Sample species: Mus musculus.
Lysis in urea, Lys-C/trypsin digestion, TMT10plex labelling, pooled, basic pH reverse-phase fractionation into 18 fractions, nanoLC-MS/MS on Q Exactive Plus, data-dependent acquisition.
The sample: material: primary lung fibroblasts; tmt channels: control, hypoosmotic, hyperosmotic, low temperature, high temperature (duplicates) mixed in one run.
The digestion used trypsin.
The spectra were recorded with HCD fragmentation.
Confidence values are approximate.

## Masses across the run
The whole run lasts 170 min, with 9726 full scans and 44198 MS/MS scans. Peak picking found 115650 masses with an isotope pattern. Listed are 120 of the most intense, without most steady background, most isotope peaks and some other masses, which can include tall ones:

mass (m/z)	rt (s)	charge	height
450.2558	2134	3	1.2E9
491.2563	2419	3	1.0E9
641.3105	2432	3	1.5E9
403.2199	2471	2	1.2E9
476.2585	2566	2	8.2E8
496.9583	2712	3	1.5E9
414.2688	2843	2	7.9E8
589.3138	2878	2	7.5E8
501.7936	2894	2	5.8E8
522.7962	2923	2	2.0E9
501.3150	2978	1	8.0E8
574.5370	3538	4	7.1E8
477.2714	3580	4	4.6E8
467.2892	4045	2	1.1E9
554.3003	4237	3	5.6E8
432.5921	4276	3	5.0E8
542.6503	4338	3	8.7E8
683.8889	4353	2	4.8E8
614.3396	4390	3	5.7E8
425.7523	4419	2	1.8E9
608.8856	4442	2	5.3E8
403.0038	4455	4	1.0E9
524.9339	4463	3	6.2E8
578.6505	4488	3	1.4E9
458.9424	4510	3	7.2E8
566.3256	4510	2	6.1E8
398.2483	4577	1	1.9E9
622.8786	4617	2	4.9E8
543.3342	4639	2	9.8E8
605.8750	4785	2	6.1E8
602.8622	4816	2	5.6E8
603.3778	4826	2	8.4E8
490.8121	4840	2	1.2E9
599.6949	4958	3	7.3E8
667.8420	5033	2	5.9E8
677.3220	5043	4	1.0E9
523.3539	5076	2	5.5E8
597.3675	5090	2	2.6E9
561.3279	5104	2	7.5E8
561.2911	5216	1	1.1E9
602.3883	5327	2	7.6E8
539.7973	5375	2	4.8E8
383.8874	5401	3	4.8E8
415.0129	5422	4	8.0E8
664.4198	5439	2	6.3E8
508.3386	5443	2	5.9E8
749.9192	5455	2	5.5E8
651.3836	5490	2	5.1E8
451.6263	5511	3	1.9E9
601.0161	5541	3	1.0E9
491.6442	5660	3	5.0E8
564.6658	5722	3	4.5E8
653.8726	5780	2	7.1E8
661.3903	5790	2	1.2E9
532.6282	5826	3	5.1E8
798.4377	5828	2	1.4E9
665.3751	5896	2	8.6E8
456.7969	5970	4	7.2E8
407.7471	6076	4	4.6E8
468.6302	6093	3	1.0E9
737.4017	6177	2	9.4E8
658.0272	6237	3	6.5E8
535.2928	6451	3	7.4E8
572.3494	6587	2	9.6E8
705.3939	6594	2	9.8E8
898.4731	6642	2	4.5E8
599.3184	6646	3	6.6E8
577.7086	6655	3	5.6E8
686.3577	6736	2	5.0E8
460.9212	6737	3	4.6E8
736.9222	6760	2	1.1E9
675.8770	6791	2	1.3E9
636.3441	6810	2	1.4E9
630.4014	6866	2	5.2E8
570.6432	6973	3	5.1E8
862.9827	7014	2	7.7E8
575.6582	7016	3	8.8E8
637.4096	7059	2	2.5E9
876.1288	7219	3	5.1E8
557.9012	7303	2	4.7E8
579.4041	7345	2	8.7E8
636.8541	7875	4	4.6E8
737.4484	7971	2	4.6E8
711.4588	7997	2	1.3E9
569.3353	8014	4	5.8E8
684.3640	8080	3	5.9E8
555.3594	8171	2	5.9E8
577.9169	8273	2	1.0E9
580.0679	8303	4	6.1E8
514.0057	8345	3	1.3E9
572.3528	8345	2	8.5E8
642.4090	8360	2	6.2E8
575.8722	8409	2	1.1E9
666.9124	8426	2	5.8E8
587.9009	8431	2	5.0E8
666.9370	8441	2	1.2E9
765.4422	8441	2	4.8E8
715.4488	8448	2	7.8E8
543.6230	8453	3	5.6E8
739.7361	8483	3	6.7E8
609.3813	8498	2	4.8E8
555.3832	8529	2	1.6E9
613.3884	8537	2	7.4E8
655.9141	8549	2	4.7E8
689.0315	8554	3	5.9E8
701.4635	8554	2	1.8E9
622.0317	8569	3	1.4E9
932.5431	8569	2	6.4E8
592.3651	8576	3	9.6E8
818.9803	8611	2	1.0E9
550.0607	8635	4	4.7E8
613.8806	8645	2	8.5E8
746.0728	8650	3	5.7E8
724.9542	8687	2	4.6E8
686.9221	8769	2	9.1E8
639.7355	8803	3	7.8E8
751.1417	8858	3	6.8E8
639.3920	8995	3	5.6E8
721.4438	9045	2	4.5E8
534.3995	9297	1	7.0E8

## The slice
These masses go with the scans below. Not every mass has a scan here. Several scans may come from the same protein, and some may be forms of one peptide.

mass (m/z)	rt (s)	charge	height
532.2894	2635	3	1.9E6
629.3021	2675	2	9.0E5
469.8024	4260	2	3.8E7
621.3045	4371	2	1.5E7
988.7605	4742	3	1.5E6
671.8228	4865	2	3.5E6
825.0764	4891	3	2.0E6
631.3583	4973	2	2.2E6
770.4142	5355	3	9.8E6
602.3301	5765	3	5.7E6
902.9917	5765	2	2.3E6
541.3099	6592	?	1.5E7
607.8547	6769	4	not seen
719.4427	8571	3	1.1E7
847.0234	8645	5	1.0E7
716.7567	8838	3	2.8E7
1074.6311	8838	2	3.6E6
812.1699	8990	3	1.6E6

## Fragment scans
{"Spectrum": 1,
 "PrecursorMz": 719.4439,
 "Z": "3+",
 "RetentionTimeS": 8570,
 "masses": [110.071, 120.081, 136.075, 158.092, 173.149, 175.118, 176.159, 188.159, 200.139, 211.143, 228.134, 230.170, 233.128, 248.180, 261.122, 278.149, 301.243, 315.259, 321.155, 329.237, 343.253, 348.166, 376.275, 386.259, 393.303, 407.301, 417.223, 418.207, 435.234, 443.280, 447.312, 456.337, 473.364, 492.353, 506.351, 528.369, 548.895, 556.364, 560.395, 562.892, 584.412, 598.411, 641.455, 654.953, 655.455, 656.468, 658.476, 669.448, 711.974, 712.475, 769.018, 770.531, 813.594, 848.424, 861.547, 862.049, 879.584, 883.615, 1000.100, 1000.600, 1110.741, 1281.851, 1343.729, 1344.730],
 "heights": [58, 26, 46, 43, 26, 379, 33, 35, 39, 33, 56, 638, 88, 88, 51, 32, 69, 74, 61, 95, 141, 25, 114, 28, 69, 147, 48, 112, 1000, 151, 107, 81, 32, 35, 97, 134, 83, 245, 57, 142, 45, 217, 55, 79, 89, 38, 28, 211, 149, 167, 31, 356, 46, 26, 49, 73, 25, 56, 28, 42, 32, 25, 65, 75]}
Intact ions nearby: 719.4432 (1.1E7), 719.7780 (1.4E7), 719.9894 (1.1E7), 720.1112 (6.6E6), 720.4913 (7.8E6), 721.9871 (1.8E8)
Ranked matches:
- [TMT6plex]-LLK[TMT6plex]PTLALNLADPYR, probability 0.99
Ion assignments: {"136.075": "imm. Y", "158.092": "y1-NH3", "175.118": "y1", "200.139": "internal-LN-CO", "228.134": "internal-LN", "230.170": "tag ion", "233.128": "internal-PY-CO", "261.122": "internal-PY", "315.259": "a1", "321.155": "y2-NH3", "343.253": "b1", "407.301": "b3^2", "417.223": "y3-H2O", "418.207": "y3-NH3", "435.234": "y3", "447.312": "b4-NH3^2", "456.337": "b2", "506.351": "b5^2", "556.364": "internal-K[TMT6plex]PT", "562.892": "b6^2", "598.411": "b7^2", "654.953": "b8^2", "655.455": "b8^2 M+1", "669.448": "internal-LK[TMT6plex]PT", "711.974": "b9^2", "712.475": "b9^2 M+1", "813.594": "b3", "848.424": "y7", "861.547": "b12^2", "862.049": "b12^2 M+1", "1343.729": "y12", "1344.730": "y12 M+1"}

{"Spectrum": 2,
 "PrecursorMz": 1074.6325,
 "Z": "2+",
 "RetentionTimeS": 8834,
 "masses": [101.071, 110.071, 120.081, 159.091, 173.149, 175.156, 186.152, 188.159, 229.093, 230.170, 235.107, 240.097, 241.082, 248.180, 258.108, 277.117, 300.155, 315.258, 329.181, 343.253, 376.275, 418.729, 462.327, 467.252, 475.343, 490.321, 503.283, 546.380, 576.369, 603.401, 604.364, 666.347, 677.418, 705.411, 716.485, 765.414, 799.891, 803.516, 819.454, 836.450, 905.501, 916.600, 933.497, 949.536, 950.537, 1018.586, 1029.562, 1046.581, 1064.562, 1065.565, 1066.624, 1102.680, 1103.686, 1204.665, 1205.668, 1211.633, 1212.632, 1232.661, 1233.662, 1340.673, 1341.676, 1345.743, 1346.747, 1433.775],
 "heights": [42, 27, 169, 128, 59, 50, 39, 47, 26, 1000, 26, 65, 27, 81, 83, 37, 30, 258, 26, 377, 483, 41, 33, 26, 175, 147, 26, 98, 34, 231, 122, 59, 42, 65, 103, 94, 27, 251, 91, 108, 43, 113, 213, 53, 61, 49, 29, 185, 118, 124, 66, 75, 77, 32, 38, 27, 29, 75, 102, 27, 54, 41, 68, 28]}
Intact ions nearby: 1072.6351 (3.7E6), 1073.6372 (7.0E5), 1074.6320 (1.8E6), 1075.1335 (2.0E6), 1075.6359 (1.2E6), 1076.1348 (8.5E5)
Ranked matches:
- [TMT6plex]-IFNTNNLWISLGAVK[TMT6plex], probability 0.99
Ion assignments: {"120.081": "imm. F", "159.091": "imm. W", "229.093": "internal-NN", "230.170": "tag ion", "315.258": "a1", "329.181": "internal-SLGA", "343.253": "b1", "376.275": "y1", "462.327": "a2", "475.343": "y2", "490.321": "b2", "546.380": "y3", "576.369": "a3", "603.401": "y4", "604.364": "b3", "677.418": "a4", "705.411": "b4", "716.485": "y5", "803.516": "y6", "819.454": "b5", "905.501": "a6", "916.600": "y7", "933.497": "b6", "1018.586": "a7", "1029.562": "b7-NH3", "1046.581": "b7", "1102.680": "y8", "1103.686": "y8 M+1", "1204.665": "a8", "1205.668": "a8 M+1", "1232.661": "b8", "1233.662": "b8 M+1", "1345.743": "b9"}

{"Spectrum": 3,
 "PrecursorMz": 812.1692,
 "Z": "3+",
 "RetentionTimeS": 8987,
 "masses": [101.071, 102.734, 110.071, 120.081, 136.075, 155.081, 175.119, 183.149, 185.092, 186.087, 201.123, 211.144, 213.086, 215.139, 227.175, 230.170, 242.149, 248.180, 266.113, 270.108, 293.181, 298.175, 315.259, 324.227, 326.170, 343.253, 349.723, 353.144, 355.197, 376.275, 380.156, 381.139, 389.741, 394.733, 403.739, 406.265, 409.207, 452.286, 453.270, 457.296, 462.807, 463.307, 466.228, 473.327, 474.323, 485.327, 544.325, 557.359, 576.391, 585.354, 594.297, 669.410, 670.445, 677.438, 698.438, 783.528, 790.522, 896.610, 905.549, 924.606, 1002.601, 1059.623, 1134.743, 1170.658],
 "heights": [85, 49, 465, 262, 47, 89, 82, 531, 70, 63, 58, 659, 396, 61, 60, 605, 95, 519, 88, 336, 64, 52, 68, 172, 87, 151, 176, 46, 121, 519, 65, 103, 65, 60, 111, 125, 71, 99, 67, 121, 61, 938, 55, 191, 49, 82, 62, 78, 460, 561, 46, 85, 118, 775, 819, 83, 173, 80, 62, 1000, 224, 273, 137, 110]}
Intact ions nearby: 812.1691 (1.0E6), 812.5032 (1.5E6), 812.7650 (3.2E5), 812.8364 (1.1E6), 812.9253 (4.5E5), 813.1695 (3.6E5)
Ranked matches:
- [TMT6plex]-LNQLLLPLLQGPDITLSK[TMT6plex], probability 0.99
Ion assignments: {"101.071": "imm. Q", "155.081": "internal-GP", "183.149": "internal-LP-CO", "185.092": "internal-PD-CO", "186.087": "internal-QG", "201.123": "internal-LS", "211.144": "internal-LP", "213.086": "internal-PD", "215.139": "internal-IT", "227.175": "internal-LL", "230.170": "tag ion", "242.149": "internal-QL", "270.108": "internal-GPD", "315.259": "a1", "324.227": "internal-LLP", "326.170": "internal-PDI", "343.253": "b1", "376.275": "y1", "452.286": "internal-PLLQ", "457.296": "b2", "463.307": "y2", "557.359": "a3", "576.391": "y3", "585.354": "b3", "670.445": "a4", "677.438": "y4", "698.438": "b4", "790.522": "y5", "896.610": "a6", "905.549": "y6", "924.606": "b6", "1002.601": "y7", "1059.623": "y8", "1134.743": "b8", "1170.658": "y9-NH3"}

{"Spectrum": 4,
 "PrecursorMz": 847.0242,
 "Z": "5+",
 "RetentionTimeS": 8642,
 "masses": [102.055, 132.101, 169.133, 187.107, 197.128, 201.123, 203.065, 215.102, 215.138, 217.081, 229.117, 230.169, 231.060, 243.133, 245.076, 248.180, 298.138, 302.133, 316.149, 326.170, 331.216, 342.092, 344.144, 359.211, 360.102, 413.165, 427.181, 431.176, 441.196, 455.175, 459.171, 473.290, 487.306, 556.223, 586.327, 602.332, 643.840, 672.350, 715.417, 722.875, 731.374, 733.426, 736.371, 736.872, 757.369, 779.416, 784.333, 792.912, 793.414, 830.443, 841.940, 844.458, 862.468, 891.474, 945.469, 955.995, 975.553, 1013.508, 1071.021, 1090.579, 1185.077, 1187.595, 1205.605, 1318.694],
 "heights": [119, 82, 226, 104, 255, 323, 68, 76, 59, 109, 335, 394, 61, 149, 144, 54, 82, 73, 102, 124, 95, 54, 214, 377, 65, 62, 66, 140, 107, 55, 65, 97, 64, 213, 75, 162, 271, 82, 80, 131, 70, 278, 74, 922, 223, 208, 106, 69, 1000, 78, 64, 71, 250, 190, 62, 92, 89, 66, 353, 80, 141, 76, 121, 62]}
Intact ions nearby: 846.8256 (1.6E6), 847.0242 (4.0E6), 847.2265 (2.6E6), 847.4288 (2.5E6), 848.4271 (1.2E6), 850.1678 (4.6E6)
Ranked matches:
- [TMT6plex]-EPWDGK[TMT6plex]DGELPVEDDIDLSDVELDDLEK[TMT6plex]DEL selected as M+1, probability 0.99
Ion assignments: {"102.055": "imm. E", "132.101": "y1", "169.133": "internal-PV-CO", "187.107": "internal-DV-CO", "197.128": "internal-PV", "201.123": "internal-LS", "203.065": "internal-SD", "215.102": "internal-DV", "217.081": "internal-ED-CO", "229.117": "internal-VE", "230.169": "tag ion", "231.060": "internal-DD", "243.133": "y2-H2O", "245.076": "internal-ED", "298.138": "internal-DLS-H2O", "302.133": "internal-SDV", "316.149": "internal-DLS", "326.170": "internal-PVE", "331.216": "a1", "342.092": "internal-EDD-H2O", "344.144": "internal-VED", "359.211": "b1", "360.102": "internal-EDD", "431.176": "internal-DLSD", "441.196": "internal-PVED", "459.171": "internal-VEDD", "473.290": "internal-K[TMT6plex]D", "487.306": "internal-EK[TMT6plex]", "556.223": "internal-PVEDD", "586.327": "b6^2", "602.332": "internal-EK[TMT6plex]D", "643.840": "b7^2", "672.350": "b8^2", "715.417": "y4-H2O", "731.374": "internal-EK[TMT6plex]DE", "733.426": "y4", "736.872": "b9^2", "757.369": "b4", "793.414": "b10^2", "841.940": "b11^2", "844.458": "y5-H2O", "862.468": "y5", "891.474": "b12^2", "955.995": "b13^2", "975.553": "y6", "1013.508": "b14^2", "1071.021": "b15^2", "1090.579": "y7", "1185.077": "b17^2", "1187.595": "y8-H2O", "1205.605": "y8", "1318.694": "y9"}

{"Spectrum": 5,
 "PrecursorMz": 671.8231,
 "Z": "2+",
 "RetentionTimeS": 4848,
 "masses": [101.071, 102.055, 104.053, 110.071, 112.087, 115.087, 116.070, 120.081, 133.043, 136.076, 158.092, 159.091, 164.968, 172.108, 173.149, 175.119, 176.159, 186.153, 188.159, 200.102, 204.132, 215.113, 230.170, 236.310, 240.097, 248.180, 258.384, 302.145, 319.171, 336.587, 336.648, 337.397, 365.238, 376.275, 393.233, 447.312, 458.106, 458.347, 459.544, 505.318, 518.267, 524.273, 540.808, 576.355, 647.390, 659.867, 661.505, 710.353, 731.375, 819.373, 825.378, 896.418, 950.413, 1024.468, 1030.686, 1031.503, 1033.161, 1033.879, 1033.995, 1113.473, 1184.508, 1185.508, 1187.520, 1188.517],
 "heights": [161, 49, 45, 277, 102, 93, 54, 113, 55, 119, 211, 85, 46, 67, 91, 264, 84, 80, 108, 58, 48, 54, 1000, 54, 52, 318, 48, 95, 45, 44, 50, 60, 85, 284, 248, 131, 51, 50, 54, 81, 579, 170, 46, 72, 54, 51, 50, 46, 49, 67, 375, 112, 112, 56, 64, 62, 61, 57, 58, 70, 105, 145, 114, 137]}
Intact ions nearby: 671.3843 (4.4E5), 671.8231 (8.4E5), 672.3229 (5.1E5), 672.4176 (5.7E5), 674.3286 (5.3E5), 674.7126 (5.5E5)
Ranked matches:
- [TMT6plex]-YMWDAQSGR, probability 0.99
Ion assignments: {"101.071": "imm. Q", "104.053": "imm. M", "112.087": "imm. R-NH3", "136.076": "imm. Y", "158.092": "y1-NH3", "159.091": "imm. W", "175.119": "y1", "215.113": "y2-NH3", "230.170": "tag ion", "302.145": "y3-NH3", "319.171": "y3", "365.238": "a1", "393.233": "b1", "518.267": "y5", "524.273": "b2", "710.353": "b3", "819.373": "y7", "825.378": "b4", "896.418": "b5", "950.413": "y8", "1024.468": "b6"}

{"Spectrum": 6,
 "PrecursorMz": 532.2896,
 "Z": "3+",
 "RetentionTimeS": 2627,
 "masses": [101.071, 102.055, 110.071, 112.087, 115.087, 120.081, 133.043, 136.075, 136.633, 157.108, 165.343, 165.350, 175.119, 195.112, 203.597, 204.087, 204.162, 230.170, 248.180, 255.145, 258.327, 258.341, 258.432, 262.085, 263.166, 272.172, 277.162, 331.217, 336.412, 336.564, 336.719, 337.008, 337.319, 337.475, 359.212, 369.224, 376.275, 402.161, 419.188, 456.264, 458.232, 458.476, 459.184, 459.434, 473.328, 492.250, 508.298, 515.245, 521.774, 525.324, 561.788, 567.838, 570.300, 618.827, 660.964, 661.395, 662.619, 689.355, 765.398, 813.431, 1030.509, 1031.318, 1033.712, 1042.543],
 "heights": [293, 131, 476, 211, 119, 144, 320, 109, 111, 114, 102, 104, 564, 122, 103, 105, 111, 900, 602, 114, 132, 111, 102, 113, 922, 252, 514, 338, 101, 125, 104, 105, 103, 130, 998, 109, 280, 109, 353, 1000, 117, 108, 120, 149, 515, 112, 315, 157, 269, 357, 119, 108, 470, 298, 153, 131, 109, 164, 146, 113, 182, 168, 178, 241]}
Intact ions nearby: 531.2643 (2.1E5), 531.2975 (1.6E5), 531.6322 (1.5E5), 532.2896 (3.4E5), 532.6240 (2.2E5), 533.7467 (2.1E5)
Ranked matches:
- [TMT6plex]-EPPPYQEPRPR, probability 0.99
Ion assignments: {"101.071": "imm. Q", "102.055": "imm. E", "112.087": "imm. R-NH3", "136.075": "imm. Y", "157.108": "y1-H2O", "175.119": "y1", "195.112": "internal-PP", "230.170": "tag ion", "255.145": "y2-NH3", "263.166": "y4^2", "272.172": "y2", "331.217": "a1", "359.212": "b1", "456.264": "b2", "508.298": "y4-NH3", "521.774": "y8^2", "525.324": "y4", "561.788": "y9-NH3^2", "570.300": "y9^2", "618.827": "y10^2", "765.398": "y6-NH3", "813.431": "b5", "1042.543": "y8"}

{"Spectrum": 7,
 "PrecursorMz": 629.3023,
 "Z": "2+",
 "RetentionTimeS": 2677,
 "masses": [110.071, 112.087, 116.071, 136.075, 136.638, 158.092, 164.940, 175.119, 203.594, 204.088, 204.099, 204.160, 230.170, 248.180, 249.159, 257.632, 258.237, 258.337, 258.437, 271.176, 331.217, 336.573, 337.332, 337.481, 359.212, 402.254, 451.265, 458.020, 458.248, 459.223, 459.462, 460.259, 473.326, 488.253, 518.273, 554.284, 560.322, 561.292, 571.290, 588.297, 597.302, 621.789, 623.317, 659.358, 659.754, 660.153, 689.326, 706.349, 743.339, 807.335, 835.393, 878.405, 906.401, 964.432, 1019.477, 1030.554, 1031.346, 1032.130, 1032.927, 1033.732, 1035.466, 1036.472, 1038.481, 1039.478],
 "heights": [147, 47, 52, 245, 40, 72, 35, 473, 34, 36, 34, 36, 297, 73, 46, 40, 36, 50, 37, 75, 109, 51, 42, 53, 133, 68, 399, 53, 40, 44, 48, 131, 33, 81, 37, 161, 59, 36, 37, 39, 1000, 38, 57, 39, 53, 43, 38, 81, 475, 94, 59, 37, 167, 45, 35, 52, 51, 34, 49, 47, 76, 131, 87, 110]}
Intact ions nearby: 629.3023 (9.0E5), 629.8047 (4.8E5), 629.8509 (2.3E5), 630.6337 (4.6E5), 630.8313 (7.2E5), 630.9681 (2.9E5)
Ranked matches:
- [TMT6plex]-EEM[Oxidation]GDYIR, probability 0.98
Ion assignments: {"112.087": "imm. R-NH3", "136.075": "imm. Y", "158.092": "y1-NH3", "175.119": "y1", "230.170": "tag ion", "271.176": "y2-NH3", "331.217": "a1", "359.212": "b1", "451.265": "y3", "460.259": "a2", "488.253": "b2", "571.290": "b3-CH4SO", "597.302": "parent-CH4SO^2", "623.317": "y5", "706.349": "y6-CH4SO", "743.339": "b5-CH4SO", "807.335": "b5", "835.393": "y7-CH4SO", "906.401": "b6-CH4SO"}

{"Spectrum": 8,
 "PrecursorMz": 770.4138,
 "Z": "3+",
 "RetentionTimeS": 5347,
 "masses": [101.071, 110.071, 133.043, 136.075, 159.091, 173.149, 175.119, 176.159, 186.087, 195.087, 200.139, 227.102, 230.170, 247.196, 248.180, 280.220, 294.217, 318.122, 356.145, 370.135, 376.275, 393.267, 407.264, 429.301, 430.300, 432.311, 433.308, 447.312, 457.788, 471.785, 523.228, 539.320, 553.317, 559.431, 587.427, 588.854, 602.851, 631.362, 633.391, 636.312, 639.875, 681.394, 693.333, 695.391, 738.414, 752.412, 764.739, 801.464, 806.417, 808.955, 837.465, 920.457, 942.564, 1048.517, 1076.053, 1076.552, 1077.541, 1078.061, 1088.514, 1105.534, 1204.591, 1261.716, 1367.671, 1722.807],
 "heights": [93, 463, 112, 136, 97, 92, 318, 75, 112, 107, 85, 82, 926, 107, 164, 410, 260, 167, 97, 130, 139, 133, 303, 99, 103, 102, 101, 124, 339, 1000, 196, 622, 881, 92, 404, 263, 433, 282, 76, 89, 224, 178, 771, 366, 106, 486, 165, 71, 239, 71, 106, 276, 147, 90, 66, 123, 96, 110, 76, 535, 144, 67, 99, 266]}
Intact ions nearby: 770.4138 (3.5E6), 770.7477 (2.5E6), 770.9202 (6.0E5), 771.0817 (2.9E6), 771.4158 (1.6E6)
Ranked matches:
- [TMT6plex]-K[TMT6plex]PEEYVGQNIGLSTC[Carbamidomethyl]R, probability 0.99
Ion assignments: {"101.071": "imm. Q", "133.043": "imm. C(cam)", "136.075": "imm. Y", "175.119": "y1", "186.087": "internal-GQ", "227.102": "internal-PE", "230.170": "tag ion", "294.217": "b1^2", "318.122": "y2-NH3", "356.145": "internal-PEE", "407.264": "b3^2", "471.785": "b4^2", "523.228": "y4", "553.317": "b5^2", "559.431": "a1", "587.427": "b1", "602.851": "b6^2", "631.362": "b7^2", "636.312": "y5", "693.333": "y6", "695.391": "b8^2", "752.412": "b9^2", "764.739": "parent-NH3^3", "806.417": "y7", "808.955": "b10^2", "837.465": "b11^2", "920.457": "y8", "942.564": "b4", "1048.517": "y9", "1088.514": "y10-NH3", "1105.534": "y10", "1261.716": "b7", "1367.671": "y12", "1722.807": "y15"}

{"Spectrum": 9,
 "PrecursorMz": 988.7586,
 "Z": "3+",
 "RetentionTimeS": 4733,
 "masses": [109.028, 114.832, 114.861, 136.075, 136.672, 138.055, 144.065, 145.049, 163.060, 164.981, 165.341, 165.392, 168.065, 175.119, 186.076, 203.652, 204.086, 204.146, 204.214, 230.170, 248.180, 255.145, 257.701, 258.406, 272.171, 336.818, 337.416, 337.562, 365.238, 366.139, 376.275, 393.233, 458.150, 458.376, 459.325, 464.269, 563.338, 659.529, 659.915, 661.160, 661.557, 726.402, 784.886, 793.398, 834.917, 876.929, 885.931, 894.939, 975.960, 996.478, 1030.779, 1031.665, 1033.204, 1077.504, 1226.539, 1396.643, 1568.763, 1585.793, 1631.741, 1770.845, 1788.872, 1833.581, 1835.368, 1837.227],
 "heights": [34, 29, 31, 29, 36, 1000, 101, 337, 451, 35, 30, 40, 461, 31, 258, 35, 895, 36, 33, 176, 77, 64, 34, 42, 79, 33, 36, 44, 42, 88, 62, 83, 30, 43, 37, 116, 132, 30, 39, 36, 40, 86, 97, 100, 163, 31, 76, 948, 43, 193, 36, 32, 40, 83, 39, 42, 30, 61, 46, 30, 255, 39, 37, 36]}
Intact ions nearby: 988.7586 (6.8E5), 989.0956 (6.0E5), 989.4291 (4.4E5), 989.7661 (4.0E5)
Ranked matches:
- [TMT6plex]-YAVYWN[Glycan:HexNAc2Hex6]SSNPR, probability 0.90
Ion assignments: {"136.075": "imm. Y", "138.055": "HexNAc fragment oxonium", "144.065": "HexNAc fragment oxonium", "168.065": "HexNAc-2H2O oxonium", "175.119": "y1", "186.076": "HexNAc-H2O oxonium", "204.086": "HexNAc oxonium", "230.170": "tag ion", "255.145": "y2-NH3", "272.171": "y2", "365.238": "a1", "366.139": "HexHexNAc oxonium", "393.233": "b1", "464.269": "b2", "563.338": "b3", "726.402": "b4", "793.398": "Y0^2", "894.939": "Y1^2", "996.478": "Y2^2", "1077.504": "Y3^2", "1585.793": "Y0", "1788.872": "Y1"}

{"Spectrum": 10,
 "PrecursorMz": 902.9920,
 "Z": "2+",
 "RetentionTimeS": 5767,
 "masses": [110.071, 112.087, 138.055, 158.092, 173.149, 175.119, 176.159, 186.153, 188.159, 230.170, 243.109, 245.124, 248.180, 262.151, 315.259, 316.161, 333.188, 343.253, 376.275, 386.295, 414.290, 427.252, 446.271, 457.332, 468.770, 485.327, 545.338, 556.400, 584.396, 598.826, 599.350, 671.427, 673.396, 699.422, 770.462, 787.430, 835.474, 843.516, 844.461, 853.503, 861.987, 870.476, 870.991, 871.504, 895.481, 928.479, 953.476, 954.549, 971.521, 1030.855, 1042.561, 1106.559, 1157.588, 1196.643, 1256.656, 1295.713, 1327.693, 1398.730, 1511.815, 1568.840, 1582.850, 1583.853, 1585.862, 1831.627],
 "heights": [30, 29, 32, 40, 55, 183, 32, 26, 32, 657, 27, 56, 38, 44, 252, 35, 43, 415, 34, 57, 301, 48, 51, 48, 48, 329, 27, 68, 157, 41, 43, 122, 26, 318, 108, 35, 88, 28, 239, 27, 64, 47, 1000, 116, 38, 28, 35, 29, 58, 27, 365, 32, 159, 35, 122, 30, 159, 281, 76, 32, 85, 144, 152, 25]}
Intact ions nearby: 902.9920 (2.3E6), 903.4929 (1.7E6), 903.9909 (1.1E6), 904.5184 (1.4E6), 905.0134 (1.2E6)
Ranked matches:
- [TMT6plex]-LAAVDATM[Oxidation]NQVLASR, probability 0.99
Ion assignments: {"112.087": "imm. R-NH3", "158.092": "y1-NH3", "175.119": "y1", "230.170": "tag ion", "245.124": "y2-NH3", "262.151": "y2", "315.259": "a1", "316.161": "y3-NH3", "333.188": "y3", "343.253": "b1", "386.295": "a2", "414.290": "b2", "446.271": "y4", "457.332": "a3", "485.327": "b3", "545.338": "y5", "556.400": "a4", "584.396": "b4", "671.427": "a5", "673.396": "y6", "699.422": "b5", "770.462": "b6", "843.516": "a7", "853.503": "b7-H2O", "870.476": "y8-CH4SO", "870.991": "parent-CH4SO^2", "871.504": "b7", "954.549": "b8-CH4SO", "971.521": "y9-CH4SO", "1042.561": "y10-CH4SO", "1106.559": "y10", "1157.588": "y11-CH4SO", "1196.643": "b10-CH4SO", "1256.656": "y12-CH4SO", "1295.713": "b11-CH4SO", "1327.693": "y13-CH4SO", "1398.730": "y14-CH4SO"}

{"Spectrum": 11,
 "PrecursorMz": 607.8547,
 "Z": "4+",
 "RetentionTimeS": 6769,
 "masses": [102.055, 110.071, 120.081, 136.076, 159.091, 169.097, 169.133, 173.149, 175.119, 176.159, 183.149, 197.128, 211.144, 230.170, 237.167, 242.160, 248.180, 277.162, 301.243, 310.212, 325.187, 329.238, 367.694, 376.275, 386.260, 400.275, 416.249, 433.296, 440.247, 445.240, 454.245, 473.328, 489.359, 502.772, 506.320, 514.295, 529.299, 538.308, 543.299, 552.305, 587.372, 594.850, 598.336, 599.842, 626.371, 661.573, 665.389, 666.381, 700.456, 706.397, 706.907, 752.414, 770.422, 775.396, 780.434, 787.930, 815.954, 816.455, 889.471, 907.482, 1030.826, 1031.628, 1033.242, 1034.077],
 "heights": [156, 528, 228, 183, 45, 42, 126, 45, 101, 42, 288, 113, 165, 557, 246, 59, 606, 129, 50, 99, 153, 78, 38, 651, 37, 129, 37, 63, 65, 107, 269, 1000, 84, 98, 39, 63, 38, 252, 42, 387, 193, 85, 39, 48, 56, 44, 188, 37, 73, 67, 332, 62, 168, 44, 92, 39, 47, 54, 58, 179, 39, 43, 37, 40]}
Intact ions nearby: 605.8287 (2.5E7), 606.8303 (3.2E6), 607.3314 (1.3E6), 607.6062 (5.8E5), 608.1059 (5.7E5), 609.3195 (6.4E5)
Ranked matches: no confident match

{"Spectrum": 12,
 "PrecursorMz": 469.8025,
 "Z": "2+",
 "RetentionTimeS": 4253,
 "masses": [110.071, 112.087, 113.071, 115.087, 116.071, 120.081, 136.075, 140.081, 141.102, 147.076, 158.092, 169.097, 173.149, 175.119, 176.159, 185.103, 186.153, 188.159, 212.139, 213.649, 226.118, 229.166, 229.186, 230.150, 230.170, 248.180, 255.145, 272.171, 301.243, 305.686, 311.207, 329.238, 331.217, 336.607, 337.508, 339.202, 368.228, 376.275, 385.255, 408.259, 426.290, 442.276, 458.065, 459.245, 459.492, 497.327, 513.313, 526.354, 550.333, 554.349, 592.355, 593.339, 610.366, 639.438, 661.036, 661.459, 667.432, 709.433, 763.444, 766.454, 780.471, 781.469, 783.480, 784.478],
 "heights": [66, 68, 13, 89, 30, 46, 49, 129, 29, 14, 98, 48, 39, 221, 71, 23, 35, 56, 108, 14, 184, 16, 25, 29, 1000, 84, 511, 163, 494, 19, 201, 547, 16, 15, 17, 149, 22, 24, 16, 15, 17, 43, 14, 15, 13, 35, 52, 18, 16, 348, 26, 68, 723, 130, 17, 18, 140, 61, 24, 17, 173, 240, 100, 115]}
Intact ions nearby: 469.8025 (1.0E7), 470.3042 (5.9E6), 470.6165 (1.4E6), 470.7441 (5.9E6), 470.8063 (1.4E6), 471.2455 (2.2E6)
Ranked matches:
- [TMT6plex]-VPAGLPR, probability 0.99
Ion assignments: {"112.087": "imm. R-NH3", "141.102": "internal-PA-CO", "158.092": "y1-NH3", "169.097": "internal-PA", "175.119": "y1", "226.118": "internal-PAG", "230.170": "tag ion", "255.145": "y2-NH3", "272.171": "y2", "301.243": "a1", "305.686": "y6^2", "329.238": "b1", "339.202": "internal-PAGL", "368.228": "y3-NH3", "385.255": "y3", "426.290": "b2", "442.276": "y4", "497.327": "b3", "513.313": "y5", "526.354": "a4", "554.349": "b4", "593.339": "y6-NH3", "610.366": "y6", "639.438": "a5", "667.432": "b5"}

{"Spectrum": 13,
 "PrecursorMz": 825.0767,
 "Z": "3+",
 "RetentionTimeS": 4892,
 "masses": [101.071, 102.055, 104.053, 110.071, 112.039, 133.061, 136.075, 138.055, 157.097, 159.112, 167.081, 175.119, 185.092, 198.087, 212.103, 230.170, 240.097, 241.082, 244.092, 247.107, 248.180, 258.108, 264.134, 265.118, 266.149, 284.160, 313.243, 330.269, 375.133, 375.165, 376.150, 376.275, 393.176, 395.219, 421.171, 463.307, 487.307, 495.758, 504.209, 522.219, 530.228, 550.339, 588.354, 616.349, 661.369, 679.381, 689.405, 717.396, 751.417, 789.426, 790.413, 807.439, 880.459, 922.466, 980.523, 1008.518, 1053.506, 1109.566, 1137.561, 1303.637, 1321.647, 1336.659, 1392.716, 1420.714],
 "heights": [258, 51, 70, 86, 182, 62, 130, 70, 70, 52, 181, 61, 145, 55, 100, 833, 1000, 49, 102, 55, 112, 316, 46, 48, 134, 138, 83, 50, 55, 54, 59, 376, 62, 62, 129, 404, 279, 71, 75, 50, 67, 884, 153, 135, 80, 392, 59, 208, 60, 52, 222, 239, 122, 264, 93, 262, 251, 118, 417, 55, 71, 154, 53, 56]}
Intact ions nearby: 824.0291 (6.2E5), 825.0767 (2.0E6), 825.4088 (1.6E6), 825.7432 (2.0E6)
Ranked matches:
- [Acetyl]-SQYTEK[TMT6plex]EPSVMDQESSK[TMT6plex], probability 0.99
Ion assignments: {"101.071": "imm. Q", "102.055": "a1", "104.053": "imm. M", "136.075": "imm. Y", "157.097": "internal-PS-CO", "167.081": "internal-PS-H2O", "185.092": "internal-PS", "230.170": "tag ion", "240.097": "b2-H2O", "241.082": "b2-NH3", "244.092": "internal-DQ", "247.107": "internal-YT-H2O", "258.108": "b2", "265.118": "internal-YT", "266.149": "internal-PSV-H2O", "284.160": "internal-PSV", "375.133": "internal-MDQ", "376.275": "y1", "393.176": "a3", "395.219": "y5-H2O^2", "421.171": "b3", "463.307": "y2", "487.307": "internal-EK[TMT6plex]", "495.758": "b6-H2O^2", "504.209": "b4-H2O", "522.219": "b4", "530.228": "internal-PSVMD", "550.339": "y3", "588.354": "internal-TEK[TMT6plex]", "616.349": "internal-EK[TMT6plex]E", "661.369": "y4-H2O", "679.381": "y4", "717.396": "internal-TEK[TMT6plex]E", "751.417": "internal-YTEK[TMT6plex]", "789.426": "y5-H2O", "790.413": "y5-NH3", "807.439": "y5", "922.466": "y6", "980.523": "a6", "1008.518": "b6", "1053.506": "y7", "1109.566": "a7", "1137.561": "b7", "1303.637": "b9-H2O", "1321.647": "b9", "1336.659": "y10", "1392.716": "a10", "1420.714": "b10"}

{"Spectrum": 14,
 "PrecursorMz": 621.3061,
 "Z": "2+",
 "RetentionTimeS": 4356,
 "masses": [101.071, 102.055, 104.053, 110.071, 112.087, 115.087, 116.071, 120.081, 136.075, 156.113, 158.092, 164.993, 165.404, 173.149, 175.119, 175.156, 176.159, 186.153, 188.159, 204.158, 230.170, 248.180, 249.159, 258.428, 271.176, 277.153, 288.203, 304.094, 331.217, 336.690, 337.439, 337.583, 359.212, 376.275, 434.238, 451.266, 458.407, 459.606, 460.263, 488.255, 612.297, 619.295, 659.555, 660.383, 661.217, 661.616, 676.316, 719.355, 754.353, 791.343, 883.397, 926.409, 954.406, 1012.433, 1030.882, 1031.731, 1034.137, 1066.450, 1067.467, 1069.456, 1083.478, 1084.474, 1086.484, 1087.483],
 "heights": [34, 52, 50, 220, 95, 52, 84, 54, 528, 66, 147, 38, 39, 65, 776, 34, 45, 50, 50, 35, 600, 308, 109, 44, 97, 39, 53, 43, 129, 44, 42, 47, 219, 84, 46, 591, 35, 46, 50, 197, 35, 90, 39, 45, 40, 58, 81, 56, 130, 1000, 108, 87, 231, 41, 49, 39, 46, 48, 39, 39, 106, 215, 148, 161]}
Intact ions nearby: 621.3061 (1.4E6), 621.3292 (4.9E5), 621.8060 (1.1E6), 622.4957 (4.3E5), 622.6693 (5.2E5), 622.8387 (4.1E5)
Against scan 7, this peptide measures about 15.99 Da lighter. Shared peaks include that scan's b1, b2, y1 and y3. Moved by the same mass: scan 7's b5 to 791.343.
Ranked matches:
- [TMT6plex]-EEMGDYIR, probability 0.99
Ion assignments: {"102.055": "imm. E", "104.053": "imm. M", "112.087": "imm. R-NH3", "136.075": "imm. Y", "158.092": "y1-NH3", "175.119": "y1", "230.170": "tag ion", "249.159": "internal-YI-CO", "271.176": "y2-NH3", "277.153": "internal-YI", "288.203": "y2", "304.094": "internal-MGD", "331.217": "a1", "359.212": "b1", "434.238": "y3-NH3", "451.266": "y3", "460.263": "a2", "488.255": "b2", "612.297": "parent-H2O^2", "619.295": "b3", "676.316": "b4", "754.353": "y6", "791.343": "b5", "883.397": "y7", "926.409": "a6", "954.406": "b6"}

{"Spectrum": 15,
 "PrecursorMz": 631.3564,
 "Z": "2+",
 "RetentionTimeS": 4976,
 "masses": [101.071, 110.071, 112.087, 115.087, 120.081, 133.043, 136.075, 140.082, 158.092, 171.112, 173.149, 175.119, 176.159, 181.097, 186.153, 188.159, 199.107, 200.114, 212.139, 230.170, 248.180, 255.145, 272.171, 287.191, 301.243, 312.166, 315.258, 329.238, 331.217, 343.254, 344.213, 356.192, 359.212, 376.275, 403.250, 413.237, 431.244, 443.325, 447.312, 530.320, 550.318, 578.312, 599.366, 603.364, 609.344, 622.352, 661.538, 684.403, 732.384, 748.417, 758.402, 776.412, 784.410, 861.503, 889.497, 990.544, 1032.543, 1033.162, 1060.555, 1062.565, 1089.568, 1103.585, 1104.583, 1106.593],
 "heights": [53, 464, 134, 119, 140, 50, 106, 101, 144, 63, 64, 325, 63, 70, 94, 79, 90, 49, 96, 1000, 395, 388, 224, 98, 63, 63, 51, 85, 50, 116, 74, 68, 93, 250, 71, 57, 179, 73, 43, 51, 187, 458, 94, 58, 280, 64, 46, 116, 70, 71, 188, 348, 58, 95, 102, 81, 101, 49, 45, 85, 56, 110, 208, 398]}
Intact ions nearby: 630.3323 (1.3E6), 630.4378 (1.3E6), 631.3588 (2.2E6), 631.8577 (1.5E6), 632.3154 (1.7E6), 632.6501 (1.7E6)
Ranked matches:
- [TMT6plex]-GGSFPTITPR, probability 0.99
Ion assignments: {"112.087": "imm. R-NH3", "120.081": "imm. F", "158.092": "y1-NH3", "175.119": "y1", "230.170": "tag ion", "255.145": "y2-NH3", "272.171": "y2", "287.191": "b1", "344.213": "b2", "356.192": "y3-NH3", "403.250": "a3", "413.237": "b3-H2O", "431.244": "b3", "550.318": "a4", "578.312": "b4", "622.352": "parent-H2O^2", "684.403": "y6", "748.417": "a6", "758.402": "b6-H2O", "776.412": "b6", "861.503": "a7", "889.497": "b7", "990.544": "b8"}

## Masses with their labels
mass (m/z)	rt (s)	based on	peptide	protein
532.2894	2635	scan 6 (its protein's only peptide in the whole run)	[TMT6plex]-EPPPYQEPRPR	Ddr1 (rests on one peptide)
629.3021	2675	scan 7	[TMT6plex]-EEM[Oxidation]GDYIR	Ccdc93
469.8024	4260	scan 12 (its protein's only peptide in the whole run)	[TMT6plex]-VPAGLPR	Podn (rests on one peptide)
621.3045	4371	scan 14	[TMT6plex]-EEMGDYIR	Ccdc93
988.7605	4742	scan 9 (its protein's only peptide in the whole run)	[TMT6plex]-YAVYWN[Glycan:HexNAc2Hex6]SSNPR	Efna5 (rests on one peptide)
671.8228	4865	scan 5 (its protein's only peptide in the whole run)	[TMT6plex]-YMWDAQSGR	Mrto4 (rests on one peptide)
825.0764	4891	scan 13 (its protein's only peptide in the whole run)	[Acetyl]-SQYTEK[TMT6plex]EPSVMDQESSK[TMT6plex]	Pja2 (rests on one peptide)
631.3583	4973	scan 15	[TMT6plex]-GGSFPTITPR	Pdia6
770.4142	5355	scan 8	[TMT6plex]-K[TMT6plex]PEEYVGQNIGLSTC[Carbamidomethyl]R	Nmral1
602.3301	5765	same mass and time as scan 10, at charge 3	[TMT6plex]-LAAVDATM[Oxidation]NQVLASR	Pdia6
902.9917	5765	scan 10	[TMT6plex]-LAAVDATM[Oxidation]NQVLASR	Pdia6
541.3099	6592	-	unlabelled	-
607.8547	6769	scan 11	unlabelled	-
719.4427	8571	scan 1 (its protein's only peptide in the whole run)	[TMT6plex]-LLK[TMT6plex]PTLALNLADPYR	Junb (rests on one peptide)
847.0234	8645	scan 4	[TMT6plex]-EPWDGK[TMT6plex]DGELPVEDDIDLSDVELDDLEK[TMT6plex]DEL selected as M+1	Pdia6
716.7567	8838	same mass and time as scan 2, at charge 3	[TMT6plex]-IFNTNNLWISLGAVK[TMT6plex]	Ugp2
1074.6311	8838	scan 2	[TMT6plex]-IFNTNNLWISLGAVK[TMT6plex]	Ugp2
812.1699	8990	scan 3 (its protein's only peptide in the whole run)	[TMT6plex]-LNQLLLPLLQGPDITLSK[TMT6plex]	Anapc5 (rests on one peptide)

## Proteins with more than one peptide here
- Scans 4, 10 and 15: 3 peptides of Protein disulfide-isomerase A6 (Pdia6, Q3TML0). These scans cover residues 222-236 and 405-445 of its 445 residues.